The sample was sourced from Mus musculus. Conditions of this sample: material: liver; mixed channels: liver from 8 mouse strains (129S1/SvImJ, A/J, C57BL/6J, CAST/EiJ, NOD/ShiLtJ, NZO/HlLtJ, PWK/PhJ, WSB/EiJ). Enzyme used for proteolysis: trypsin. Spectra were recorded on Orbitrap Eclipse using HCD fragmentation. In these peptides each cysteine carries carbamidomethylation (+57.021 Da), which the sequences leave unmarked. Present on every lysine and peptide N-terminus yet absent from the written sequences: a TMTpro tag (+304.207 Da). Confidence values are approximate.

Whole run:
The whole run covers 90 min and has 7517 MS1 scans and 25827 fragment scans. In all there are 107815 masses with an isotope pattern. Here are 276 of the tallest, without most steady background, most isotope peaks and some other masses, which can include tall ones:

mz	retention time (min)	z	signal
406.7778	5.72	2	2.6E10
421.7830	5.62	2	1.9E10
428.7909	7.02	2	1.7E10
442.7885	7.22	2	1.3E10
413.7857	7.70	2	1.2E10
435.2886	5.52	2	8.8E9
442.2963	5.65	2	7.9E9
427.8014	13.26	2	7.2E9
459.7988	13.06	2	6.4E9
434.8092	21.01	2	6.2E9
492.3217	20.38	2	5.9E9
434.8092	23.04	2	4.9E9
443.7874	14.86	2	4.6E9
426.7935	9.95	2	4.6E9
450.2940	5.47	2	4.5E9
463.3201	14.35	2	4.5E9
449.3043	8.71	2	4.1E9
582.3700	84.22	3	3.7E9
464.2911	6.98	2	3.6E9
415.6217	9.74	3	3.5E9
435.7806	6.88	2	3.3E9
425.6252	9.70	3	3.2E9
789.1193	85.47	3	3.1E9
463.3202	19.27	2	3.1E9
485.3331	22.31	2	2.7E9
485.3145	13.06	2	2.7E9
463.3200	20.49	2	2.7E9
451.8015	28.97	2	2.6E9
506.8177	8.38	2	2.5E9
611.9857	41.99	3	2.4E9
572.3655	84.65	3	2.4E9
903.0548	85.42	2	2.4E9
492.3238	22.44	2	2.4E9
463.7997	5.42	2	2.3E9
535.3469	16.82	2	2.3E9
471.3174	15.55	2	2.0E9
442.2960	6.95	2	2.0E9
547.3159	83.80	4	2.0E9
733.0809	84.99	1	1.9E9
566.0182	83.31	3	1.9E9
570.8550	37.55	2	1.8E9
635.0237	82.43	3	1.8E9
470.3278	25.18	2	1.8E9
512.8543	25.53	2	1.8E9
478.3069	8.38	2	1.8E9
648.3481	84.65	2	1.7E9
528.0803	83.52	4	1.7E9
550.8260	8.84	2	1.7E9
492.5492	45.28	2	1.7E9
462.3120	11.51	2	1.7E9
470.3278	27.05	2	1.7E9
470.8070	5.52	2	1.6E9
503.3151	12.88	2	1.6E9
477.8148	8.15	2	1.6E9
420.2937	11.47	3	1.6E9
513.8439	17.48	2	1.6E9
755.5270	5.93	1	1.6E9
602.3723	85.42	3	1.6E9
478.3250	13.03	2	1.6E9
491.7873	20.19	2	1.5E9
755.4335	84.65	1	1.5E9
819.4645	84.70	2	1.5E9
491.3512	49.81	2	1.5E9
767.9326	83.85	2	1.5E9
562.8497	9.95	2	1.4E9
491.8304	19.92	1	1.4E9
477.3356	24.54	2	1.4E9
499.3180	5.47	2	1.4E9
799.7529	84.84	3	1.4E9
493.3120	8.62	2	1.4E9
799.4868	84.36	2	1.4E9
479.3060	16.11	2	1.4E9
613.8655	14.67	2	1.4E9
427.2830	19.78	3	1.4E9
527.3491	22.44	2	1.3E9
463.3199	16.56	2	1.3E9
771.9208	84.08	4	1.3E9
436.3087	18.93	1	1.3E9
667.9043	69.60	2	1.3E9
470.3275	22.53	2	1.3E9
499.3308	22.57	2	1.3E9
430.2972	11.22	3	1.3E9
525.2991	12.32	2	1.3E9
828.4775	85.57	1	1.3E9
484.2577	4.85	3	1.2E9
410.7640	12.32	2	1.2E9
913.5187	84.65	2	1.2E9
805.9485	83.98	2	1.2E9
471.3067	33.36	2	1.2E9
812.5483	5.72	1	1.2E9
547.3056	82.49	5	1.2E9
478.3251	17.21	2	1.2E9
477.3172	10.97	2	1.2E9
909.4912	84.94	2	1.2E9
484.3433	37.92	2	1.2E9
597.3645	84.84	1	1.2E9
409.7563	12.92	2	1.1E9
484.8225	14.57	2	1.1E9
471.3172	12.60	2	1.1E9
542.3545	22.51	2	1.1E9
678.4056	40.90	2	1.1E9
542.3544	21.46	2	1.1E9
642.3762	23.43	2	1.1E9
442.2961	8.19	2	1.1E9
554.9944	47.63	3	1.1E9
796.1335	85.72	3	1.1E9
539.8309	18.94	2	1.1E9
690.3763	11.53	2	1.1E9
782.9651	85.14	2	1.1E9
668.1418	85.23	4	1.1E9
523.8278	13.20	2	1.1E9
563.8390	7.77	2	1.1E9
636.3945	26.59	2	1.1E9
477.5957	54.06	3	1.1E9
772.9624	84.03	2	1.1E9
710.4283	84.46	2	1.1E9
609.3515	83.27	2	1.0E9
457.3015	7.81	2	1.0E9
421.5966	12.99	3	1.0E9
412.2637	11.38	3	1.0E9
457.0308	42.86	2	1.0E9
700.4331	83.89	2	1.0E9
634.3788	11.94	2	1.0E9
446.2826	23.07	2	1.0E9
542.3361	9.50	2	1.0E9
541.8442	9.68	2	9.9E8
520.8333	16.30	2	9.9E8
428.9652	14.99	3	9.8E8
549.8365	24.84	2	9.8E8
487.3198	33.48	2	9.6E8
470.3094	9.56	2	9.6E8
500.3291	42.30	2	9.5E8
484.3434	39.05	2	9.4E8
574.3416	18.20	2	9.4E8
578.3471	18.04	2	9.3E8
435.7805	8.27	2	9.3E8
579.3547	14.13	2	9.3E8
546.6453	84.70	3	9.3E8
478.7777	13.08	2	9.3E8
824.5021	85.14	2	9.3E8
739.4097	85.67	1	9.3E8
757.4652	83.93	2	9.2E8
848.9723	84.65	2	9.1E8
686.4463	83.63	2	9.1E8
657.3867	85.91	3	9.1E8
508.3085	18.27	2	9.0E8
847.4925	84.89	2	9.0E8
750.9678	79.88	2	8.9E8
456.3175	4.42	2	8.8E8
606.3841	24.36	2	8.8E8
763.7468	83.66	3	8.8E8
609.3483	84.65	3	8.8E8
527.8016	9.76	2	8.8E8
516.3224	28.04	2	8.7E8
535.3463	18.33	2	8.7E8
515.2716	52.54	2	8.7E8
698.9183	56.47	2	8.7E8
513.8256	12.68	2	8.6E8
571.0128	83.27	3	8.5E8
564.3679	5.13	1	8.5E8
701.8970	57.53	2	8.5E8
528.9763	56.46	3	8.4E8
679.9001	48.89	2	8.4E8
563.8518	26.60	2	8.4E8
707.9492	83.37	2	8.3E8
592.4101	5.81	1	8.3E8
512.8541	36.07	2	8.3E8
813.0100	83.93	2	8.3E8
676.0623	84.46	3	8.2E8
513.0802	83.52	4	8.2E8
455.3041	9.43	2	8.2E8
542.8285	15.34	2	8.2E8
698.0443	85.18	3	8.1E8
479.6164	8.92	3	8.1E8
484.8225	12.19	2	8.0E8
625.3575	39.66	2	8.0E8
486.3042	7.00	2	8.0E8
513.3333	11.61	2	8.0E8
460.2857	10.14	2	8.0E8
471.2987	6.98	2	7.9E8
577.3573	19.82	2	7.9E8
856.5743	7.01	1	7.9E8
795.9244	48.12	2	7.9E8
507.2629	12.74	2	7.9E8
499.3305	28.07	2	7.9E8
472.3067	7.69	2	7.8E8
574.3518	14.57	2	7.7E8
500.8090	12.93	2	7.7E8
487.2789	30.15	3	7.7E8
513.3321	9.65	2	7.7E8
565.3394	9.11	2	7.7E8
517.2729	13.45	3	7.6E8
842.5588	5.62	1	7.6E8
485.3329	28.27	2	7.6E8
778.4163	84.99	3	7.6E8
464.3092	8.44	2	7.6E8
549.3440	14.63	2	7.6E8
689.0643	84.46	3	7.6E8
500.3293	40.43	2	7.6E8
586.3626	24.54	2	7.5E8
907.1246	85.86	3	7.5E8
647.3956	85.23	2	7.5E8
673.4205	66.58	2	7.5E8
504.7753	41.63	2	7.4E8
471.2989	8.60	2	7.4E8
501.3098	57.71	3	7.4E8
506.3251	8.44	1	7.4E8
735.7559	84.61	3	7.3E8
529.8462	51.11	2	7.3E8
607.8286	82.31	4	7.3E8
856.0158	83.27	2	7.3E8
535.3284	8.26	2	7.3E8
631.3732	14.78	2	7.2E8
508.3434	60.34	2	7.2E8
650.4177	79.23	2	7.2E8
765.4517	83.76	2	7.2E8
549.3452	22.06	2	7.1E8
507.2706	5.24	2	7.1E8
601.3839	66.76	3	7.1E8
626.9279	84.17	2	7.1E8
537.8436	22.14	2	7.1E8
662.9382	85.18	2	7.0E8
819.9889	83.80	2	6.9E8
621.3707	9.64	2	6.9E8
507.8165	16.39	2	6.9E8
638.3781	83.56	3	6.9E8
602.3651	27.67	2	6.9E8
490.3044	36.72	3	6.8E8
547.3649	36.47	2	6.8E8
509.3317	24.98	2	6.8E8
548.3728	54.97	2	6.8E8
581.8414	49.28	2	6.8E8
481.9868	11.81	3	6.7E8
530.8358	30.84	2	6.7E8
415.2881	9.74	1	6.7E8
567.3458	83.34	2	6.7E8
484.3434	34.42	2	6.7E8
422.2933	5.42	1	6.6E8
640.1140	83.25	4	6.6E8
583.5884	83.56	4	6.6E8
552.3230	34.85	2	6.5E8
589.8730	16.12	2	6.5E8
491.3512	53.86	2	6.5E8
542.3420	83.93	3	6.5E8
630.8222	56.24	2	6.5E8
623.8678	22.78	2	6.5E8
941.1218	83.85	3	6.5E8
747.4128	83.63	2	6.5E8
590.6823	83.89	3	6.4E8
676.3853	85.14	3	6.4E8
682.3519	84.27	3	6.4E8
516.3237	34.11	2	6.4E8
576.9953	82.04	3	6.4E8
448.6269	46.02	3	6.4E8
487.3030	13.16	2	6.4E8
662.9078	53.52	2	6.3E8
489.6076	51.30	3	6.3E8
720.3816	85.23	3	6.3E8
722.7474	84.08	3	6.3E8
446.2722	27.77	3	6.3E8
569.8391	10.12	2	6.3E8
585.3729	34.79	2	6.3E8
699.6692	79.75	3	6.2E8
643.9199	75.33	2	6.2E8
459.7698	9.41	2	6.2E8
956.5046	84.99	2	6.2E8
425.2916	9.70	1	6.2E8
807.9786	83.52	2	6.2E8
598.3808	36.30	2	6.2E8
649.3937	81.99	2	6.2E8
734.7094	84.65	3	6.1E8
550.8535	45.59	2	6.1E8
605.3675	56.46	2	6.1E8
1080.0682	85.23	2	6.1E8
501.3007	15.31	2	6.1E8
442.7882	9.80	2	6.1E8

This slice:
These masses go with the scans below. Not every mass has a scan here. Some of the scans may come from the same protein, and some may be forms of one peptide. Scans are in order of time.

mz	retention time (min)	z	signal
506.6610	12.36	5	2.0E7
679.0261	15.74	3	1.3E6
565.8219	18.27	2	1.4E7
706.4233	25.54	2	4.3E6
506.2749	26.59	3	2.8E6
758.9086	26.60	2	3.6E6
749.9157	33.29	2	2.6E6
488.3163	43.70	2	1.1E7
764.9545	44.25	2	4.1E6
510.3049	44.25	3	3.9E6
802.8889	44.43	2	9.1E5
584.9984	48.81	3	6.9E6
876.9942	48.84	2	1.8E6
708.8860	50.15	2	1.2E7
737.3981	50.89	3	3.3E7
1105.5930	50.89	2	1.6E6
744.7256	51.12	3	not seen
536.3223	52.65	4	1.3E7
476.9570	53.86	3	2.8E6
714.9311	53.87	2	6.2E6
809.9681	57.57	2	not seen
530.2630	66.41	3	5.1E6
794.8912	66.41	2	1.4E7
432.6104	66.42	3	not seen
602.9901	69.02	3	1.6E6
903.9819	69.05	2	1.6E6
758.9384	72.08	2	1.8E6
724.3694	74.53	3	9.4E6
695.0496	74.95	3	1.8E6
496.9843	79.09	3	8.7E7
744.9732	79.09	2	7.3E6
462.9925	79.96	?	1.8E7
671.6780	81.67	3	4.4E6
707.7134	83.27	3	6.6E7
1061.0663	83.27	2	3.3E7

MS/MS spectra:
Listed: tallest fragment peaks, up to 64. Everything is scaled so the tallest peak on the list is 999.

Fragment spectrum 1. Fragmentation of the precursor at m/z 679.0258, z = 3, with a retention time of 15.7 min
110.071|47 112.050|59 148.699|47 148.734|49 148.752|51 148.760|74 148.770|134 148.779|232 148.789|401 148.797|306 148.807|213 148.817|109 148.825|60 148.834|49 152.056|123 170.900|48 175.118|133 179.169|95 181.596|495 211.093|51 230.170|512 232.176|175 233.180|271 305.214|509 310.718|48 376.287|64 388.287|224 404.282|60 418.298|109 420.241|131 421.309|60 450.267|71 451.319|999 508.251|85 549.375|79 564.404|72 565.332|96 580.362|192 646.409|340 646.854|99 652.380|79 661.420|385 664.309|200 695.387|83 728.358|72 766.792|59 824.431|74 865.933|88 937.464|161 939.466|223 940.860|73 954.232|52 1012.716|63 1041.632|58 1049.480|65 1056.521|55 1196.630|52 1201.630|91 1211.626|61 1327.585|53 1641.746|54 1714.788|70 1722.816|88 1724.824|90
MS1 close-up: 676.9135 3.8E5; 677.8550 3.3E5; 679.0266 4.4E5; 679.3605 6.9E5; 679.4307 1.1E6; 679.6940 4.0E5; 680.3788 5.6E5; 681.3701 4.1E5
Peptide: DEDKDEDEK (secure, 99%)
Fragment annotation: {"451.319": "y1", "580.362": "y2", "695.387": "y3", "824.431": "y4", "939.466": "y5", "420.241": "b1", "664.309": "b3", "728.358": "b7++", "305.214": "intact tag"}

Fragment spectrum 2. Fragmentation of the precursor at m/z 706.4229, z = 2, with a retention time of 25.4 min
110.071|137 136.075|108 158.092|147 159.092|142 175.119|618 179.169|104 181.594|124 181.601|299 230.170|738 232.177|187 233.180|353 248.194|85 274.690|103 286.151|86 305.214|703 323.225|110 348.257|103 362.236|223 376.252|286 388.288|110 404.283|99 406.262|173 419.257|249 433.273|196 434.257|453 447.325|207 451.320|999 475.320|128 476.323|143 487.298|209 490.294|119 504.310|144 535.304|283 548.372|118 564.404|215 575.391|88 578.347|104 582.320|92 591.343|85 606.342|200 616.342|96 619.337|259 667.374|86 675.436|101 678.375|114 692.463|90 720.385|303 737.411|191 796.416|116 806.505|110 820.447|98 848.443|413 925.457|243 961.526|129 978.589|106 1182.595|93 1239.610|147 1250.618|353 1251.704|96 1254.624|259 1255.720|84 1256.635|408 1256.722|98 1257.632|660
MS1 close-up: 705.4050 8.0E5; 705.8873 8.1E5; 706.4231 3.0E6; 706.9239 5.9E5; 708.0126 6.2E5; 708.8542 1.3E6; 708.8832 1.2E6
Peptide: ETANQLK (secure, 99%)
Fragment annotation: {"451.320": "y1", "564.404": "y2", "692.463": "y3", "806.505": "y4", "978.589": "y6", "434.257": "b1", "535.304": "b2", "606.342": "b3", "720.385": "b4", "848.443": "b5", "961.526": "b6", "675.436": "y3-NH3", "406.262": "a1", "578.347": "a3", "820.447": "a5", "305.214": "intact tag"}

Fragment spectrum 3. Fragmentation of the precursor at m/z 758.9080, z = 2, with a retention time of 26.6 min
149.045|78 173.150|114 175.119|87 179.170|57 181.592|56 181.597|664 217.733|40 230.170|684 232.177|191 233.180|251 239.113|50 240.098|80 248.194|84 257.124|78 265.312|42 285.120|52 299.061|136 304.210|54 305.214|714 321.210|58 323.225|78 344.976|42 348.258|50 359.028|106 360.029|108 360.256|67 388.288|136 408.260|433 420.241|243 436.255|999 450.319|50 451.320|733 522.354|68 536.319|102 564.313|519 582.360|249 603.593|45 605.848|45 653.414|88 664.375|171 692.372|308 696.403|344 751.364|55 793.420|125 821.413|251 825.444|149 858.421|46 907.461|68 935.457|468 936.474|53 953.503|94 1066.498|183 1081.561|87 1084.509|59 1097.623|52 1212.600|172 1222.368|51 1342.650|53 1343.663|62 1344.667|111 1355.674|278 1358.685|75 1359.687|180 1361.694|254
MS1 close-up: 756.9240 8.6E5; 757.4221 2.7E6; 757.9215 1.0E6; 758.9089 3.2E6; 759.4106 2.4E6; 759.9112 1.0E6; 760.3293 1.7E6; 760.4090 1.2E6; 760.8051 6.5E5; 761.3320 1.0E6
Peptide: MQQENMK (secure, 99%)
Fragment annotation: {"451.320": "y1", "582.360": "y2", "696.403": "y3", "825.444": "y4", "953.503": "y5", "1081.561": "y6", "436.255": "b1", "564.313": "b2", "692.372": "b3", "821.413": "b4", "935.457": "b5", "1066.498": "b6", "936.474": "y5-NH3", "408.260": "a1", "536.319": "a2", "664.375": "a3", "793.420": "a4", "907.461": "a5", "257.124": "int(QQ)", "305.214": "intact tag"}

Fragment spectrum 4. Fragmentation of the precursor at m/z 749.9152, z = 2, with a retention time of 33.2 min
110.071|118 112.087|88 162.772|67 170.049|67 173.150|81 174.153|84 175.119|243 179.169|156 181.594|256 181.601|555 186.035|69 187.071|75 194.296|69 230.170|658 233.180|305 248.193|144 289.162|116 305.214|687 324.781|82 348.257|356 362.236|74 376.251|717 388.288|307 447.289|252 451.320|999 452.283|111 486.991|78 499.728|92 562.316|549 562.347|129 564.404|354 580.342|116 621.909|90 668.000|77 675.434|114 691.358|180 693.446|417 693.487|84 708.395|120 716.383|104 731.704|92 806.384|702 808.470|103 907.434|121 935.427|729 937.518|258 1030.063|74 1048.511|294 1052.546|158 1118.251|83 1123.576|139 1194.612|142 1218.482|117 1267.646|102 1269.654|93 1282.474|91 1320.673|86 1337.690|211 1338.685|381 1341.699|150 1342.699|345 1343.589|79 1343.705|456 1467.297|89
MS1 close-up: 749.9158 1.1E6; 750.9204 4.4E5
Peptide: AADEDELK (secure, 99%)
Fragment annotation: {"451.320": "y1", "564.404": "y2", "693.446": "y3", "808.470": "y4", "937.518": "y5", "1052.546": "y6", "1123.576": "y7", "376.251": "b1", "447.289": "b2", "562.316": "b3", "691.358": "b4", "806.384": "b5", "935.427": "b6", "1048.511": "b7", "675.434": "y3-H2O", "348.257": "a1", "907.434": "a6", "187.071": "int(AD)", "305.214": "intact tag"}

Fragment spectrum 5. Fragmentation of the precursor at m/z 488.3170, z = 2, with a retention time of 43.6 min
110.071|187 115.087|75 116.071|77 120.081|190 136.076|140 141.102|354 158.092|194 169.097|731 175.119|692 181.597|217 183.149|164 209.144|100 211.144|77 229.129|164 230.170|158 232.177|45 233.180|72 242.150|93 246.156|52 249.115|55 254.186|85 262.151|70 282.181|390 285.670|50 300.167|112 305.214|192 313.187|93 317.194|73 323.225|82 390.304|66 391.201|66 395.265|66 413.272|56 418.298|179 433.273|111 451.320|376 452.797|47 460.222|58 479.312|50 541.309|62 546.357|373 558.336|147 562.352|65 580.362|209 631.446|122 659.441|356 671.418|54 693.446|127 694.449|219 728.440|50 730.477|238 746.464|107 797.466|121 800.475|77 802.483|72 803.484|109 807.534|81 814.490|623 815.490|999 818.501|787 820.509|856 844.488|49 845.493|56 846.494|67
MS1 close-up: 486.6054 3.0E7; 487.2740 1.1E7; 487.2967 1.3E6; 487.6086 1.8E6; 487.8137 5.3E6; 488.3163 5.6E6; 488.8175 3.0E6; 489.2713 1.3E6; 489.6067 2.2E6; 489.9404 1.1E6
Peptide: LAGLAAR (uncertain, 60%); or another sequence or form (uncertain, 40%)
Fragment annotation: {"175.119": "y1", "246.156": "y2", "317.194": "y3", "558.336": "y6", "418.298": "b1", "546.357": "b3", "659.441": "b4", "730.477": "b5", "158.092": "y1-NH3", "229.129": "y2-NH3", "300.167": "y3-NH3", "541.309": "y6-NH3", "390.304": "a1", "631.446": "a4", "479.312": "p-H2O++", "242.150": "int(AGL)", "313.187": "int(AGLA)", "305.214": "intact tag"}

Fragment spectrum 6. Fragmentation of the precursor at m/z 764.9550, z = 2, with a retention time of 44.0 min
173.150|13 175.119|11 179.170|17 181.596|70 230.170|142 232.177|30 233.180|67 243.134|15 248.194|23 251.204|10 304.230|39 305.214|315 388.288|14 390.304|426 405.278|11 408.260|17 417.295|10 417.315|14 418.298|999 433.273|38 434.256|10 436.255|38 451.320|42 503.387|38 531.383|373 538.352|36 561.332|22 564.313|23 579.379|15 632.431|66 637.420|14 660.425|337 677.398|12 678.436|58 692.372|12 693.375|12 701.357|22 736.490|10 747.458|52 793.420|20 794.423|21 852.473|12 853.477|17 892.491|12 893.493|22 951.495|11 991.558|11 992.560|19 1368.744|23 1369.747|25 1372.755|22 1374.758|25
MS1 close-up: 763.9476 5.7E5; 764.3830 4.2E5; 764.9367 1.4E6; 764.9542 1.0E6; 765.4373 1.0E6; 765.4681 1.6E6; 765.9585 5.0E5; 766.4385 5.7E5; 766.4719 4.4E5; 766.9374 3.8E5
Peptide: QQMTVVSK (probable, 90%)
Fragment annotation: {"451.320": "y1", "538.352": "y2", "637.420": "y3", "736.490": "y4", "433.273": "b1", "561.332": "b2", "692.372": "b3", "793.420": "b4", "892.491": "b5", "991.558": "b6", "405.278": "a1", "305.214": "intact tag"}

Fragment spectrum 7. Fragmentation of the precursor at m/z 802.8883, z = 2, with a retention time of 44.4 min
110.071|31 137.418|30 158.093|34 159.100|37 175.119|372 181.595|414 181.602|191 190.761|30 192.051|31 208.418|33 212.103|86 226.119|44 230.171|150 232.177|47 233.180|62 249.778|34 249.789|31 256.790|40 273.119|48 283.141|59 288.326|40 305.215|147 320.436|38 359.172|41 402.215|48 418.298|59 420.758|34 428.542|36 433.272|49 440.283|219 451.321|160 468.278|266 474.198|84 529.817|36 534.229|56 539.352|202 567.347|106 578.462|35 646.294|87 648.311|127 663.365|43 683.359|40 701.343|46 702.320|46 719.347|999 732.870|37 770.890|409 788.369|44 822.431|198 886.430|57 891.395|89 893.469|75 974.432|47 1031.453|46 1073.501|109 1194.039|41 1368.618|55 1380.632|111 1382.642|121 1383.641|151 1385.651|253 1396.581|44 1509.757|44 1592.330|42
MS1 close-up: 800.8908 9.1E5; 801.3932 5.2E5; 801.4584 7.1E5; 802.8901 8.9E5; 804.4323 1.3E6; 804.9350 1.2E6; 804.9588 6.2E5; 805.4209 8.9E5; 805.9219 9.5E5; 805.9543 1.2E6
Peptide: YVM[+15.9949]GDAPNFDR (secure, 99%)
Fragment annotation: {"175.119": "y1", "648.311": "y5", "719.347": "y6", "891.395": "y8", "468.278": "b1", "567.347": "b2", "886.430": "b5", "158.093": "y1-NH3", "273.119": "y2-NH3", "534.229": "y4-NH3", "701.343": "y6-H2O", "702.320": "y6-NH3", "974.432": "y9-CH4SO", "1073.501": "y10-CH4SO", "822.431": "b5-CH4SO", "893.469": "b6-CH4SO", "440.283": "a1", "539.352": "a2", "770.890": "p-CH4SO++", "283.141": "int(APN)", "359.172": "int(PNF)", "474.198": "int(PNFD)", "305.215": "intact tag"}

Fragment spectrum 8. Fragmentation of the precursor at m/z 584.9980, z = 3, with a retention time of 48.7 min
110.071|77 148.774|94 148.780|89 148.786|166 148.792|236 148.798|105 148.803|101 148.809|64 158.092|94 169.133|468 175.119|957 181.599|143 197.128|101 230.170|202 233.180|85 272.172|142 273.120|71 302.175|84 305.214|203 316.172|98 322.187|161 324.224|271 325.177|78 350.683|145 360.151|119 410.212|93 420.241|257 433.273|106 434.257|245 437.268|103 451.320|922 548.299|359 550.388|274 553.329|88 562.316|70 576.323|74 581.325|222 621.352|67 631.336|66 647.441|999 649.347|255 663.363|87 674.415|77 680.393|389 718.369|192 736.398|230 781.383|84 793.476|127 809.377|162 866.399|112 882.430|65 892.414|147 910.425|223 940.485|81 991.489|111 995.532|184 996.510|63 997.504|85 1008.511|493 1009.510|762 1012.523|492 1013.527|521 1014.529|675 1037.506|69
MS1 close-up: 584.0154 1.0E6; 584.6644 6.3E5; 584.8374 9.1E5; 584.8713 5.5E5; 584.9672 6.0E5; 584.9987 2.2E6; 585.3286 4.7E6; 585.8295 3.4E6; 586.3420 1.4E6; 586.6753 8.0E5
Peptide: DQTCTPVPVK (secure, 99%)
Fragment annotation: {"451.320": "y1", "550.388": "y2", "647.441": "y3", "324.224": "y3++", "420.241": "b1", "548.299": "b2", "649.347": "b3", "809.377": "b4", "910.425": "b5", "631.336": "b3-H2O", "892.414": "b5-H2O", "621.352": "a3", "781.383": "a4", "882.430": "a5", "305.214": "intact tag"}

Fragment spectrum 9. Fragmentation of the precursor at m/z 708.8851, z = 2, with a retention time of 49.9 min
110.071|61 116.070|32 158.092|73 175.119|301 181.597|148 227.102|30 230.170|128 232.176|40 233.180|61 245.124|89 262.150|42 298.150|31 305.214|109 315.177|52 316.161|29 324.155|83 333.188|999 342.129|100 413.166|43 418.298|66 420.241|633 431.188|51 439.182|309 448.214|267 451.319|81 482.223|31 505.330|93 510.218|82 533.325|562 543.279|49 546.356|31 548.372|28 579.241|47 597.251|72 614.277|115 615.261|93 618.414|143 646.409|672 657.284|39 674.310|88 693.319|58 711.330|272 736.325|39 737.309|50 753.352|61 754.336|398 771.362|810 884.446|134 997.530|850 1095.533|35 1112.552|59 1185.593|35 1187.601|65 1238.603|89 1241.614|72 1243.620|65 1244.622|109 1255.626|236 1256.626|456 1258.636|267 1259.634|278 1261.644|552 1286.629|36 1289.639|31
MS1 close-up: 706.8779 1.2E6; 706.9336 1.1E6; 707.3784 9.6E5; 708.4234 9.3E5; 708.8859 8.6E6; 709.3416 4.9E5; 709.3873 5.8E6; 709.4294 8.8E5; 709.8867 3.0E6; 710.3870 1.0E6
Peptide: DLLPPEDASR (secure, 99%)
Fragment annotation: {"175.119": "y1", "262.150": "y2", "333.188": "y3", "448.214": "y4", "674.310": "y6", "771.362": "y7", "884.446": "y8", "997.530": "y9", "420.241": "b1", "533.325": "b2", "646.409": "b3", "158.092": "y1-NH3", "245.124": "y2-NH3", "315.177": "y3-H2O", "316.161": "y3-NH3", "431.188": "y4-NH3", "657.284": "y6-NH3", "753.352": "y7-H2O", "754.336": "y7-NH3", "505.330": "a2", "618.414": "a3", "227.102": "int(PE)", "324.155": "int(PPE)", "342.129": "int(PED)", "413.166": "int(PEDA)", "439.182": "int(PPED)", "510.218": "int(PPEDA)", "597.251": "int(PPEDAS)", "305.214": "intact tag"}

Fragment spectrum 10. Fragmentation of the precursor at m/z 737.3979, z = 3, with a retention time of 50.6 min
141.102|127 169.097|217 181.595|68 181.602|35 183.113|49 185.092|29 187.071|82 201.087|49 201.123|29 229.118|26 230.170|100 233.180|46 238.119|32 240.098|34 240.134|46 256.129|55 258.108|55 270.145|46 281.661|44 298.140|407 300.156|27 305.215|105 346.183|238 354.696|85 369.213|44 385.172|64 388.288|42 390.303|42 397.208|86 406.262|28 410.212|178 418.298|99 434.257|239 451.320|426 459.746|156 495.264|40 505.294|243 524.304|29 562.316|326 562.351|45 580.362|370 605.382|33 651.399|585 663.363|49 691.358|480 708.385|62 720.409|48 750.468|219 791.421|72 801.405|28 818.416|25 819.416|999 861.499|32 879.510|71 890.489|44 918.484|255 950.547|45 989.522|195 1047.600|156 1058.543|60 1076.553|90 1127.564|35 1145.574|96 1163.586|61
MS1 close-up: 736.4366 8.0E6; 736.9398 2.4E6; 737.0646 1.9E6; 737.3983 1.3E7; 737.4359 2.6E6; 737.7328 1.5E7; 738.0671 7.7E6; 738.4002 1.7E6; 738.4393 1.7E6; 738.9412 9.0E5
Peptide: EAGEQVASSPAEVAEK (secure, 99%)
Fragment annotation: {"451.320": "y1", "580.362": "y2", "651.399": "y3", "750.468": "y4", "879.510": "y5", "950.547": "y6", "1047.600": "y7", "524.304": "y7++", "434.257": "b1", "505.294": "b2", "562.316": "b3", "691.358": "b4", "819.416": "b5", "918.484": "b6", "989.522": "b7", "1076.553": "b8", "1163.586": "b9", "562.351": "y2-H2O", "861.499": "y5-H2O", "801.405": "b5-H2O", "1058.543": "b8-H2O", "1145.574": "b9-H2O", "406.262": "a1", "663.363": "a4", "791.421": "a5", "890.489": "a6", "141.102": "int(PA-CO)", "169.097": "int(PA)", "185.092": "int(SP)", "187.071": "int(GE)", "201.087": "int(AE)", "201.123": "int(EV-CO)", "229.118": "int(EV)", "238.119": "int(SPA-H2O)", "240.098": "int(EQ-H2O)", "256.129": "int(SPA)", "258.108": "int(EQ)", "298.140": "int(PAE)", "300.156": "int(AEV)", "385.172": "int(SPAE)", "397.208": "int(PAEV)", "305.215": "intact tag"}

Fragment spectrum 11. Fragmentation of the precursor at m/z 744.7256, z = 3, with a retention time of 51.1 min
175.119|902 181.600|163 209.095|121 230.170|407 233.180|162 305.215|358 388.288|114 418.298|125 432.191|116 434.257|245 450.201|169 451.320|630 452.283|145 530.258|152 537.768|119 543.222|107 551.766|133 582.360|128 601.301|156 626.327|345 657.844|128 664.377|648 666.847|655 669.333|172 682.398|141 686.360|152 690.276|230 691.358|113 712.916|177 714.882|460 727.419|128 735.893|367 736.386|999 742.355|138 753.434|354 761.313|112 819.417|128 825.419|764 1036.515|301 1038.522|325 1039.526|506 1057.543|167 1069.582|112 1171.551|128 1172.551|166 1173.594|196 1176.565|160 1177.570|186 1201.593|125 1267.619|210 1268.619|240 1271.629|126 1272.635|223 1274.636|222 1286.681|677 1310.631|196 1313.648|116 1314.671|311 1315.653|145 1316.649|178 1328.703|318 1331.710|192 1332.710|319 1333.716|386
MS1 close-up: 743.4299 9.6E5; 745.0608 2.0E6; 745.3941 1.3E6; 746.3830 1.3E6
Peptide: EAGEQVASSPAEVAEK, carrying a sodium ion in place of a proton (+21.982 Da) at an undetermined site (uncertain, 40%); or another sequence or form (uncertain, 60%)
Fragment annotation: {"451.320": "y1", "1069.582": "y7", "657.844": "y10++", "434.257": "b1", "691.358": "b4", "819.417": "b5", "305.215": "intact tag"}

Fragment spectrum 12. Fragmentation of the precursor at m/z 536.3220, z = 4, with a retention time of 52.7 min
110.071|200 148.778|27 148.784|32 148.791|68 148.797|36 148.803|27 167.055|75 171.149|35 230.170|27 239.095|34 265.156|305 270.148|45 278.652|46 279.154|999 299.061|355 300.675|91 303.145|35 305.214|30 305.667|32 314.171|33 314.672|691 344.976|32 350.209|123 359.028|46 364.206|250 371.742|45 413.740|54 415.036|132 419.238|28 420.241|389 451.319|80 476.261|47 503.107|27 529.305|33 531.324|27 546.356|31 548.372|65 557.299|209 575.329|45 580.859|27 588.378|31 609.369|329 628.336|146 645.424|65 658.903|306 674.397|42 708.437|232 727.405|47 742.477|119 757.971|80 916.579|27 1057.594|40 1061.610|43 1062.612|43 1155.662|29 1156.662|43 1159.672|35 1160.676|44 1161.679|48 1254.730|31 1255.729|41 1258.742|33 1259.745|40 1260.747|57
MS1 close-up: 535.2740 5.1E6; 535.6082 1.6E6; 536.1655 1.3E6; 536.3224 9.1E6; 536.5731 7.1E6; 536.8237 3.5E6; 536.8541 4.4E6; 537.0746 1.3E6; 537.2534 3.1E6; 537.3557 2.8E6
Peptide: DHAVVVGVYRPPPK (secure, 99%)
Fragment annotation: {"451.319": "y1", "548.372": "y2", "645.424": "y3", "742.477": "y4", "371.742": "y4++", "531.324": "y6++", "580.859": "y7++", "609.369": "y8++", "658.903": "y9++", "708.437": "y10++", "757.971": "y11++", "420.241": "b1", "557.299": "b2", "279.154": "b2++", "628.336": "b3", "314.672": "b3++", "727.405": "b4", "364.206": "b4++", "413.740": "b5++", "270.148": "b2-H2O++", "305.667": "b3-H2O++", "529.305": "a2", "419.238": "int(VYR)", "476.261": "int(GVYR)", "110.071": "imm H", "305.214": "intact tag"}

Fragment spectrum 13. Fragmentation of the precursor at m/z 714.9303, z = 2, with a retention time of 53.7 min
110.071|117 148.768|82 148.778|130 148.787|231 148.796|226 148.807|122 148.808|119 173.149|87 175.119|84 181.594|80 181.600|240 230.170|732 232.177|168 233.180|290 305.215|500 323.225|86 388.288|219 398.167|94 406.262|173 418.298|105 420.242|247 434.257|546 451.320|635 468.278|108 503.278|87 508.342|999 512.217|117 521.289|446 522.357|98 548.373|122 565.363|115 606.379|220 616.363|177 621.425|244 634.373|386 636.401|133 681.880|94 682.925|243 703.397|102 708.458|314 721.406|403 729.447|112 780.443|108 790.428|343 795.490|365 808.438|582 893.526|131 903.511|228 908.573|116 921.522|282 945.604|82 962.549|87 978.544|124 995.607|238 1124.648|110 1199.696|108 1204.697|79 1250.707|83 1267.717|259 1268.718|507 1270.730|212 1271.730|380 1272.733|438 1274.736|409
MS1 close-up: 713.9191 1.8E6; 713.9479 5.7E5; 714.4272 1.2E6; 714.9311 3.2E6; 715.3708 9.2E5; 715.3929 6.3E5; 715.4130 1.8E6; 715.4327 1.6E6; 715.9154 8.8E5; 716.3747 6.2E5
Peptide: ESLSSIGK (secure, 99%)
Fragment annotation: {"451.320": "y1", "508.342": "y2", "621.425": "y3", "708.458": "y4", "795.490": "y5", "908.573": "y6", "995.607": "y7", "434.257": "b1", "521.289": "b2", "634.373": "b3", "721.406": "b4", "808.438": "b5", "921.522": "b6", "978.544": "b7", "503.278": "b2-H2O", "616.363": "b3-H2O", "703.397": "b4-H2O", "790.428": "b5-H2O", "903.511": "b6-H2O", "406.262": "a1", "606.379": "a3", "780.443": "a5", "893.526": "a6", "305.215": "intact tag"}

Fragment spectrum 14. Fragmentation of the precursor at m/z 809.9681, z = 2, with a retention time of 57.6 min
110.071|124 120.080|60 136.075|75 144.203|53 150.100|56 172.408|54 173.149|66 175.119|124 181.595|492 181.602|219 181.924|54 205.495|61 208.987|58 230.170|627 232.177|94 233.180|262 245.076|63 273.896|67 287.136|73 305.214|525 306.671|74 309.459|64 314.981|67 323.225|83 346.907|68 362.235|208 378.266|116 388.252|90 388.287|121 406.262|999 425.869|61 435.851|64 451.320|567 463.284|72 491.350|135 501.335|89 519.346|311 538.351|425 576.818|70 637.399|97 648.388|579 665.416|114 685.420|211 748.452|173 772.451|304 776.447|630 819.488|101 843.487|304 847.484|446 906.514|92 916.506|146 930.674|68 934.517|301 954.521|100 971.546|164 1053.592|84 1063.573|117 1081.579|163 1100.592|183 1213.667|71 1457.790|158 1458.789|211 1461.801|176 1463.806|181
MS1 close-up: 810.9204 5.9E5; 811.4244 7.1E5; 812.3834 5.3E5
Peptide: TIEQASFSK (secure, 99%)
Fragment annotation: {"451.320": "y1", "538.351": "y2", "685.420": "y3", "772.451": "y4", "843.487": "y5", "971.546": "y6", "1100.592": "y7", "1213.667": "y8", "406.262": "b1", "519.346": "b2", "648.388": "b3", "776.447": "b4", "847.484": "b5", "934.517": "b6", "1081.579": "b7", "954.521": "y6-NH3", "501.335": "b2-H2O", "916.506": "b6-H2O", "1063.573": "b7-H2O", "378.266": "a1", "491.350": "a2", "748.452": "a4", "819.488": "a5", "906.514": "a6", "1053.592": "a7", "287.136": "int(QAS)", "120.080": "imm F", "305.214": "intact tag"}

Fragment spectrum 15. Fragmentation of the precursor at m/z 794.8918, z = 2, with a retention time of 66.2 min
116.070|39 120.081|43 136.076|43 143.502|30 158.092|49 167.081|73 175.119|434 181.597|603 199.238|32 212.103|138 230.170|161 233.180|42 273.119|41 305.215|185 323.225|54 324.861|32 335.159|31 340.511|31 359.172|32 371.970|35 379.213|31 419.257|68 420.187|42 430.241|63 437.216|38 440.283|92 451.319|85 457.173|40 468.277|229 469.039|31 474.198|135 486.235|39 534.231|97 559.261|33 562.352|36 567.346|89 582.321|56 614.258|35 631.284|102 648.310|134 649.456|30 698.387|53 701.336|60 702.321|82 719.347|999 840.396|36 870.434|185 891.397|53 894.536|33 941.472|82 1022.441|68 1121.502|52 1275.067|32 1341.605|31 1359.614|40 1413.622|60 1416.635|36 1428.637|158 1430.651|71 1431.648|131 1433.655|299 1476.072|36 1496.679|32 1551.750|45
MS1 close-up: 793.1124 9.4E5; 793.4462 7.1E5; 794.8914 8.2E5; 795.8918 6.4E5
Relative to scan 7, this peptide measures about 15.99 Da lighter. The peaks in common include that scan's b1, b2, y1, y5, y6 and y8. Shifted by that mass: scan 7's b5 to 870.434.
Peptide: YVMGDAPNFDR (secure, 99%)
Fragment annotation: {"175.119": "y1", "437.216": "y3", "648.310": "y5", "719.347": "y6", "891.397": "y8", "1022.441": "y9", "1121.502": "y10", "468.277": "b1", "567.346": "b2", "698.387": "b3", "870.434": "b5", "941.472": "b6", "158.092": "y1-NH3", "273.119": "y2-NH3", "420.187": "y3-NH3", "534.231": "y4-NH3", "631.284": "y5-NH3", "701.336": "y6-H2O", "702.321": "y6-NH3", "440.283": "a1", "212.103": "int(PN)", "359.172": "int(PNF)", "474.198": "int(PNFD)", "120.081": "imm F", "136.076": "imm Y", "305.215": "intact tag"}

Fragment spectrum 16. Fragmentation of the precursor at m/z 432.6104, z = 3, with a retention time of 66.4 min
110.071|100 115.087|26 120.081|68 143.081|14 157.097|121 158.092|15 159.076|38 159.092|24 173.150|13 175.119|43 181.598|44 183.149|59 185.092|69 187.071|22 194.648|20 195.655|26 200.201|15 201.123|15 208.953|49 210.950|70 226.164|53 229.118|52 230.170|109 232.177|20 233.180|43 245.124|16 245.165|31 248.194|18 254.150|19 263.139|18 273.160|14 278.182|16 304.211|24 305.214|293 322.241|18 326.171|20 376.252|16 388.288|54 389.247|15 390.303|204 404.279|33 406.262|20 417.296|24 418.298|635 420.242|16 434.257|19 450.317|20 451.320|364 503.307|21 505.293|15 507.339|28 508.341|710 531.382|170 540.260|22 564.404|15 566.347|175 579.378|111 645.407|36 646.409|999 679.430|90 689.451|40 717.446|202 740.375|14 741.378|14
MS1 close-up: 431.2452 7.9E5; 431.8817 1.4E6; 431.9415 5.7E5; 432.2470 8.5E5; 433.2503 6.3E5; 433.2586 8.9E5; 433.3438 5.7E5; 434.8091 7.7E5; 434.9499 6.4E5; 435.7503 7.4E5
Peptide: ILDAAGK (probable, 95%)
Fragment annotation: {"451.320": "y1", "226.164": "y1++", "508.341": "y2", "579.378": "y3", "418.298": "b1", "531.382": "b2", "646.409": "b3", "717.446": "b4", "390.303": "a1", "689.451": "a4", "115.087": "int(AA-CO)", "143.081": "int(AA)", "159.076": "int(DA-CO)", "187.071": "int(DA)", "201.123": "int(LD-CO)", "229.118": "int(LD)", "305.214": "intact tag"}

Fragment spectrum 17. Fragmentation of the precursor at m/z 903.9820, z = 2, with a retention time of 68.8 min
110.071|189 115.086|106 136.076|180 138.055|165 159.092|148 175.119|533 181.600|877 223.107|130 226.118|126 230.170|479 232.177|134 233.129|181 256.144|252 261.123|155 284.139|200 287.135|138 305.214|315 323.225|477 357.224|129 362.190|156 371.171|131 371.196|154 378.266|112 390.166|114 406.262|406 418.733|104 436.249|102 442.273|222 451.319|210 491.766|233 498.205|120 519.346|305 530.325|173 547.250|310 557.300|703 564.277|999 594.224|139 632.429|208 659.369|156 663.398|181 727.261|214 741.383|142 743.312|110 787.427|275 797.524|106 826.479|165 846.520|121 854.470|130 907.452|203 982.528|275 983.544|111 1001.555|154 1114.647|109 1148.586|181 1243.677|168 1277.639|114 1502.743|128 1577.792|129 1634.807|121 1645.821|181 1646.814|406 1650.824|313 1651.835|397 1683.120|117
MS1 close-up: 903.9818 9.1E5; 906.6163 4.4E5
Peptide: PQEQLTLEPYER (secure, 99%)
Fragment annotation: {"175.119": "y1", "564.277": "y4", "907.452": "y7", "1148.586": "y9", "1277.639": "y10", "530.325": "b2", "659.369": "b3", "787.427": "b4", "1001.555": "b6", "1114.647": "b7", "1243.677": "b8", "287.135": "y2-NH3", "547.250": "y4-NH3", "983.544": "b6-H2O", "390.166": "int(EPY)", "136.076": "imm Y", "305.214": "intact tag"}

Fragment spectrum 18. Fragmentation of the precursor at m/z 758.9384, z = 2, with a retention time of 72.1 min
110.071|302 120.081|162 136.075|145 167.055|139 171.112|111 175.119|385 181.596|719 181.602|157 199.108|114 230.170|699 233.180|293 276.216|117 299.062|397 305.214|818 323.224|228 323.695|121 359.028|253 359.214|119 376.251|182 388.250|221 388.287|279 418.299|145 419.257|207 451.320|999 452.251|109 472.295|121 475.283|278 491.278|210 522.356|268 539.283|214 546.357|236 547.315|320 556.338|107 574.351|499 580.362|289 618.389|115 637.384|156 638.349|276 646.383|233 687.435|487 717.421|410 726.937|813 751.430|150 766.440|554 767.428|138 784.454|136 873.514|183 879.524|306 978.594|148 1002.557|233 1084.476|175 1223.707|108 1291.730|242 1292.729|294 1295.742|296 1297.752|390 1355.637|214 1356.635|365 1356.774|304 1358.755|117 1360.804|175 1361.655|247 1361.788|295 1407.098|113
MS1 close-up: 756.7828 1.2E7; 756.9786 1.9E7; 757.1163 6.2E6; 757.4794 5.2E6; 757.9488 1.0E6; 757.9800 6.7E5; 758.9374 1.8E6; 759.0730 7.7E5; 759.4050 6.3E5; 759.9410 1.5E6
Peptide: M[+15.9949]SVIWEK (secure, 99%)
Fragment annotation: {"451.320": "y1", "580.362": "y2", "766.440": "y3", "879.524": "y4", "978.594": "y5", "452.251": "b1", "539.283": "b2", "638.349": "b3", "751.430": "b4", "475.283": "b2-CH4SO", "574.351": "b3-CH4SO", "687.435": "b4-CH4SO", "873.514": "b5-CH4SO", "1002.557": "b6-CH4SO", "726.937": "p-CH4SO++", "305.214": "intact tag"}

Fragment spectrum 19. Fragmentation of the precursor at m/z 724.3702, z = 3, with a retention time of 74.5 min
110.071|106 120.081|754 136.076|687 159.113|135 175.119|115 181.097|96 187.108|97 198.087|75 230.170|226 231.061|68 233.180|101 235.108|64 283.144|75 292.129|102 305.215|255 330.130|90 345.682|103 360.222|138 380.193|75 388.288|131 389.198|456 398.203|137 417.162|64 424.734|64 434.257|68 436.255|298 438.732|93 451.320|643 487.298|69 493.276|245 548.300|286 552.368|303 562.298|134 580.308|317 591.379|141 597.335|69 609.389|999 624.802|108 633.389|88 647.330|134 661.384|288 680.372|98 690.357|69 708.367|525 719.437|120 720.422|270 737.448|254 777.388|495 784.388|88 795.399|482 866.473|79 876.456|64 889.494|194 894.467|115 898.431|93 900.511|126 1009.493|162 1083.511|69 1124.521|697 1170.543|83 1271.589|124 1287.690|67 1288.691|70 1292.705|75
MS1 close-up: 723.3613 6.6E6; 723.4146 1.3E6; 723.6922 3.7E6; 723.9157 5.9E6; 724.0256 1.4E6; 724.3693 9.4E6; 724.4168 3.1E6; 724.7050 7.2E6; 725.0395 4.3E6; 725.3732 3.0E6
Peptide: MGSQSVDDFYQGTK (secure, 99%)
Fragment annotation: {"451.320": "y1", "552.368": "y2", "609.389": "y3", "737.448": "y4", "900.511": "y5", "436.255": "b1", "493.276": "b2", "580.308": "b3", "708.367": "b4", "795.399": "b5", "894.467": "b6", "1009.493": "b7", "1124.521": "b8", "1271.589": "b9", "591.379": "y3-H2O", "719.437": "y4-H2O", "720.422": "y4-NH3", "360.222": "y4-H2O++", "562.298": "b3-H2O", "690.357": "b4-H2O", "777.388": "b5-H2O", "876.456": "b6-H2O", "680.372": "a4", "866.473": "a6", "159.113": "int(SV-CO)", "187.108": "int(SV)", "231.061": "int(DD)", "292.129": "int(YQ)", "330.130": "int(VDD)", "417.162": "int(SVDD)", "120.081": "imm F", "136.076": "imm Y", "305.215": "intact tag"}

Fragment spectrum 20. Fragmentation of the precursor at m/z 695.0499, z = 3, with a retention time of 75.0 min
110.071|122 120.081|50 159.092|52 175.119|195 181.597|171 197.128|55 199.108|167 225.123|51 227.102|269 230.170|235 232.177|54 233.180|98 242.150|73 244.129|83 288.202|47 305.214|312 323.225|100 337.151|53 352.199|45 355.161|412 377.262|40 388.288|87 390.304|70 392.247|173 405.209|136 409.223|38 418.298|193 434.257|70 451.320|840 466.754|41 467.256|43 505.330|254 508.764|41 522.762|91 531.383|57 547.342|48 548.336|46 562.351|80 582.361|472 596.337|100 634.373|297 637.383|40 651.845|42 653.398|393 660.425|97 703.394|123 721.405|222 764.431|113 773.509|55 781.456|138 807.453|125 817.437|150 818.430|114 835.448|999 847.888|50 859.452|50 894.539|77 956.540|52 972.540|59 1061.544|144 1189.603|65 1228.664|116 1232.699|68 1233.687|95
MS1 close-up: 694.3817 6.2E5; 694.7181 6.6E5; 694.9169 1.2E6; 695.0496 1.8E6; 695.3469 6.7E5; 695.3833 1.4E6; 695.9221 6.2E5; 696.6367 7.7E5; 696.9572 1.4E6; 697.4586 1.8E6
Peptide: SLESNPEQLQAMK (secure, 99%)
Fragment annotation: {"451.320": "y1", "582.361": "y2", "653.398": "y3", "781.456": "y4", "894.539": "y5", "392.247": "b1", "505.330": "b2", "634.373": "b3", "721.405": "b4", "835.448": "b5", "1061.544": "b7", "1189.603": "b8", "764.431": "y4-NH3", "703.394": "b4-H2O", "817.437": "b5-H2O", "807.453": "a5", "199.108": "int(PE-CO)", "227.102": "int(PE)", "242.150": "int(QL)", "337.151": "int(PEQ-H2O)", "355.161": "int(PEQ)", "305.214": "intact tag"}

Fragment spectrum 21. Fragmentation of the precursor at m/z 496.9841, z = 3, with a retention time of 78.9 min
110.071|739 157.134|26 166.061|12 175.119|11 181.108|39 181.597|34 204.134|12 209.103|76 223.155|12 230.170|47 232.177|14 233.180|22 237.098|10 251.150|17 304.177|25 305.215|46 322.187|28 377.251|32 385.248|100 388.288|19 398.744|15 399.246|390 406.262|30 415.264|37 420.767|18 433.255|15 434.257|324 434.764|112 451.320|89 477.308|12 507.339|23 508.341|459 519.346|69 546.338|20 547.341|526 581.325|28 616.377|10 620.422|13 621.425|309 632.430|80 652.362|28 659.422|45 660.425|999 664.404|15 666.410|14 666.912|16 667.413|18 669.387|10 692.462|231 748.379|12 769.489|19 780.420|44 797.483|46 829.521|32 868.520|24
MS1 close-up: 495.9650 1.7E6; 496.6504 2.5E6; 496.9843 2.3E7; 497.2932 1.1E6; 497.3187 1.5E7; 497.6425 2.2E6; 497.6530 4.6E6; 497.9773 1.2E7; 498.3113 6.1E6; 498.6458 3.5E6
Peptide: EILHAIGK (secure, 99%)
Fragment annotation: {"451.320": "y1", "508.341": "y2", "621.425": "y3", "692.462": "y4", "829.521": "y5", "415.264": "y5++", "434.257": "b1", "547.341": "b2", "660.425": "b3", "797.483": "b4", "399.246": "b4++", "868.520": "b5", "434.764": "b5++", "406.262": "a1", "519.346": "a2", "632.430": "a3", "769.489": "a4", "181.108": "int(HA-CO)", "209.103": "int(HA)", "223.155": "int(LH-CO)", "251.150": "int(LH)", "322.187": "int(LHA)", "110.071": "imm H", "305.215": "intact tag"}

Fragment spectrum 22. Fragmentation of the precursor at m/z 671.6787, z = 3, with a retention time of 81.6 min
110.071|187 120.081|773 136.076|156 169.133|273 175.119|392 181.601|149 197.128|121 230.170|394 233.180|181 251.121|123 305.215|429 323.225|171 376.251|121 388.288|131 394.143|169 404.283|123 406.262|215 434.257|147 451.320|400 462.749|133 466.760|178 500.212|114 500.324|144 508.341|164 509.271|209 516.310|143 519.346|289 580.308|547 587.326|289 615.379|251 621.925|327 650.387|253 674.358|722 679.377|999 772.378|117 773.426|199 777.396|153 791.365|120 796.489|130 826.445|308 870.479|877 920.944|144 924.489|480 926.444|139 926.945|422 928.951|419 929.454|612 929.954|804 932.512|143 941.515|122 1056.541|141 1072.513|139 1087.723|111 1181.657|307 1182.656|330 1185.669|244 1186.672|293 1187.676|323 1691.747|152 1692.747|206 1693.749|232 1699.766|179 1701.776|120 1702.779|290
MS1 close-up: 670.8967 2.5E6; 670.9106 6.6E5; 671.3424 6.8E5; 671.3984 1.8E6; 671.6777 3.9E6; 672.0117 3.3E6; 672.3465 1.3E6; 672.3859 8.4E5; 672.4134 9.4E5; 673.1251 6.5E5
Peptide: M[+15.9949]GAVFMDAPVSGGVGAAR (secure, 99%)
Fragment annotation: {"175.119": "y1", "587.326": "y7", "674.358": "y8", "773.426": "y9", "870.479": "y10", "941.515": "y11", "1056.541": "y12", "509.271": "b2", "580.308": "b3", "679.377": "b4", "826.445": "b5", "1072.513": "b7", "924.489": "y11-NH3", "462.749": "y11-NH3++", "516.310": "b3-CH4SO", "615.379": "b4-CH4SO", "394.143": "int(FMD)", "120.081": "imm F", "305.215": "intact tag"}

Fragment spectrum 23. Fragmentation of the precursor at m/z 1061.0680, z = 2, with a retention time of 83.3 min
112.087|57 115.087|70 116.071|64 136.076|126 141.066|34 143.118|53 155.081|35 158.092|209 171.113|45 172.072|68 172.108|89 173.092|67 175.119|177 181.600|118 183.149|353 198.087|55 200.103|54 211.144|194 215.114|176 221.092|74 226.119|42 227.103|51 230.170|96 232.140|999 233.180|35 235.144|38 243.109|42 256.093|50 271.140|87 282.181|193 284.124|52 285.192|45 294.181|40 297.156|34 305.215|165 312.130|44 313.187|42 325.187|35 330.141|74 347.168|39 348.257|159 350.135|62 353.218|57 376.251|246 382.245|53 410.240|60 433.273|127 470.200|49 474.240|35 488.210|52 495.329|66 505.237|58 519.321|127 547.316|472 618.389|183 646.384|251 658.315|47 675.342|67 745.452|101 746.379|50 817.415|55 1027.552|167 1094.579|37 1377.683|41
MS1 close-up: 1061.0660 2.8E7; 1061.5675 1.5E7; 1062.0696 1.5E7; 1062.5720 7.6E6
Peptide: AGNVVYGEPIAAGLGTDGR (secure, 99%)
Fragment annotation: {"175.119": "y1", "232.140": "y2", "347.168": "y3", "505.237": "y5", "675.342": "y7", "746.379": "y8", "817.415": "y9", "1027.552": "y11", "376.251": "b1", "433.273": "b2", "547.316": "b3", "646.384": "b4", "745.452": "b5", "1094.579": "b8", "158.092": "y1-NH3", "215.114": "y2-NH3", "330.141": "y3-NH3", "488.210": "y5-NH3", "658.315": "y7-NH3", "348.257": "a1", "519.321": "a3", "618.389": "a4", "143.118": "int(GL-CO)", "171.113": "int(GL)", "172.072": "int(GN)", "183.149": "int(PI-CO)", "200.103": "int(AAG)", "211.144": "int(PI)", "221.092": "int(YG)", "227.103": "int(EP)", "271.140": "int(GNV)", "282.181": "int(PIA)", "284.124": "int(GEP)", "313.187": "int(NVV)", "350.135": "int(YGE)", "353.218": "int(PIAA)", "410.240": "int(PIAAG)", "112.087": "imm R-NH3", "136.076": "imm Y", "305.215": "intact tag"}

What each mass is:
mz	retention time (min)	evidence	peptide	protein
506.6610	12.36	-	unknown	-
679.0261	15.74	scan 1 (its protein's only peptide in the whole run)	DEDKDEDEK	Ube3a (rests on one peptide)
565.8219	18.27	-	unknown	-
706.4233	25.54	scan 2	ETANQLK	Scarb2
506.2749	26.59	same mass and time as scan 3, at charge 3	MQQENMK	Fbl
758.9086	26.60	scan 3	MQQENMK	Fbl
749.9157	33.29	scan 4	AADEDELK	Col6a3
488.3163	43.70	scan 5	LAGLAAR (uncertain)	Amt, if the peptide is right
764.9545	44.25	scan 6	QQMTVVSK	Amt
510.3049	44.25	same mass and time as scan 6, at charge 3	QQMTVVSK	Amt
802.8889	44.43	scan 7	YVM[+15.9949]GDAPNFDR	Gstm3
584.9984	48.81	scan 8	DQTCTPVPVK	Dpys
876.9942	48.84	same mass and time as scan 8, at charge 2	DQTCTPVPVK	Dpys
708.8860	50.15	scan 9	DLLPPEDASR	Dpys
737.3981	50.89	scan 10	EAGEQVASSPAEVAEK	Hibadh
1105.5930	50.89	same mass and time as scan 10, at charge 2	EAGEQVASSPAEVAEK	Hibadh
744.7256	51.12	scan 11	EAGEQVASSPAEVAEK with a sodium ion in place of a proton (+21.982 Da); the site is not settled (only a guess)	Hibadh, if the peptide is right
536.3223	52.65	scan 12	DHAVVVGVYRPPPK	Fbl (or a close relative)
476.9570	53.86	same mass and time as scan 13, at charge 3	ESLSSIGK	Fam136a
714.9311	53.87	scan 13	ESLSSIGK	Fam136a
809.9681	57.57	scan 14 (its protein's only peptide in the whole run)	TIEQASFSK	Tmt1a (rests on one peptide)
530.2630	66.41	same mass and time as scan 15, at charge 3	YVMGDAPNFDR	Gstm3
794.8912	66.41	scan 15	YVMGDAPNFDR	Gstm3
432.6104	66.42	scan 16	ILDAAGK	Dpys
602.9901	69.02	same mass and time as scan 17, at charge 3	PQEQLTLEPYER	Fbl (or a close relative)
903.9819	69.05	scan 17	PQEQLTLEPYER	Fbl (or a close relative)
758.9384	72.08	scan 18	M[+15.9949]SVIWEK	Dpys
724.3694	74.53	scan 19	MGSQSVDDFYQGTK	Dpys
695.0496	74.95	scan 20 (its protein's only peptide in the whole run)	SLESNPEQLQAMK	Mov10 (rests on one peptide)
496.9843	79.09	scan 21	EILHAIGK	Maob
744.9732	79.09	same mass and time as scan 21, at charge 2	EILHAIGK	Maob
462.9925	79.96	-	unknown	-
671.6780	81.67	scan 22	M[+15.9949]GAVFMDAPVSGGVGAAR	Hibadh
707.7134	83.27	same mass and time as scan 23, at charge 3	AGNVVYGEPIAAGLGTDGR	Dpys
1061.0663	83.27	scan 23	AGNVVYGEPIAAGLGTDGR	Dpys

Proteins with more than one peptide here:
- Scans 3, 12 and 17: 3 peptides of rRNA 2'-O-methyltransferase fibrillarin (Fbl, P35550). These scans cover residues 292-324 of its 327 residues. 2 of the peptides could also come from a close relative.
- Scans 8, 9, 16, 18, 19 and 23: 6 peptides of Dihydropyrimidinase (Dpys, Q9EQF5). These scans cover residues 38-47, 51-57, 75-88, 264-282, 356-362 and 480-489 of its 519 residues.
- Scans 10 and 22: 2 peptides of 3-hydroxyisobutyrate dehydrogenase, mitochondrial (Hibadh, Q99L13). These scans cover residues 79-94 and 149-166 of its 335 residues. Scan 11 may belong here too.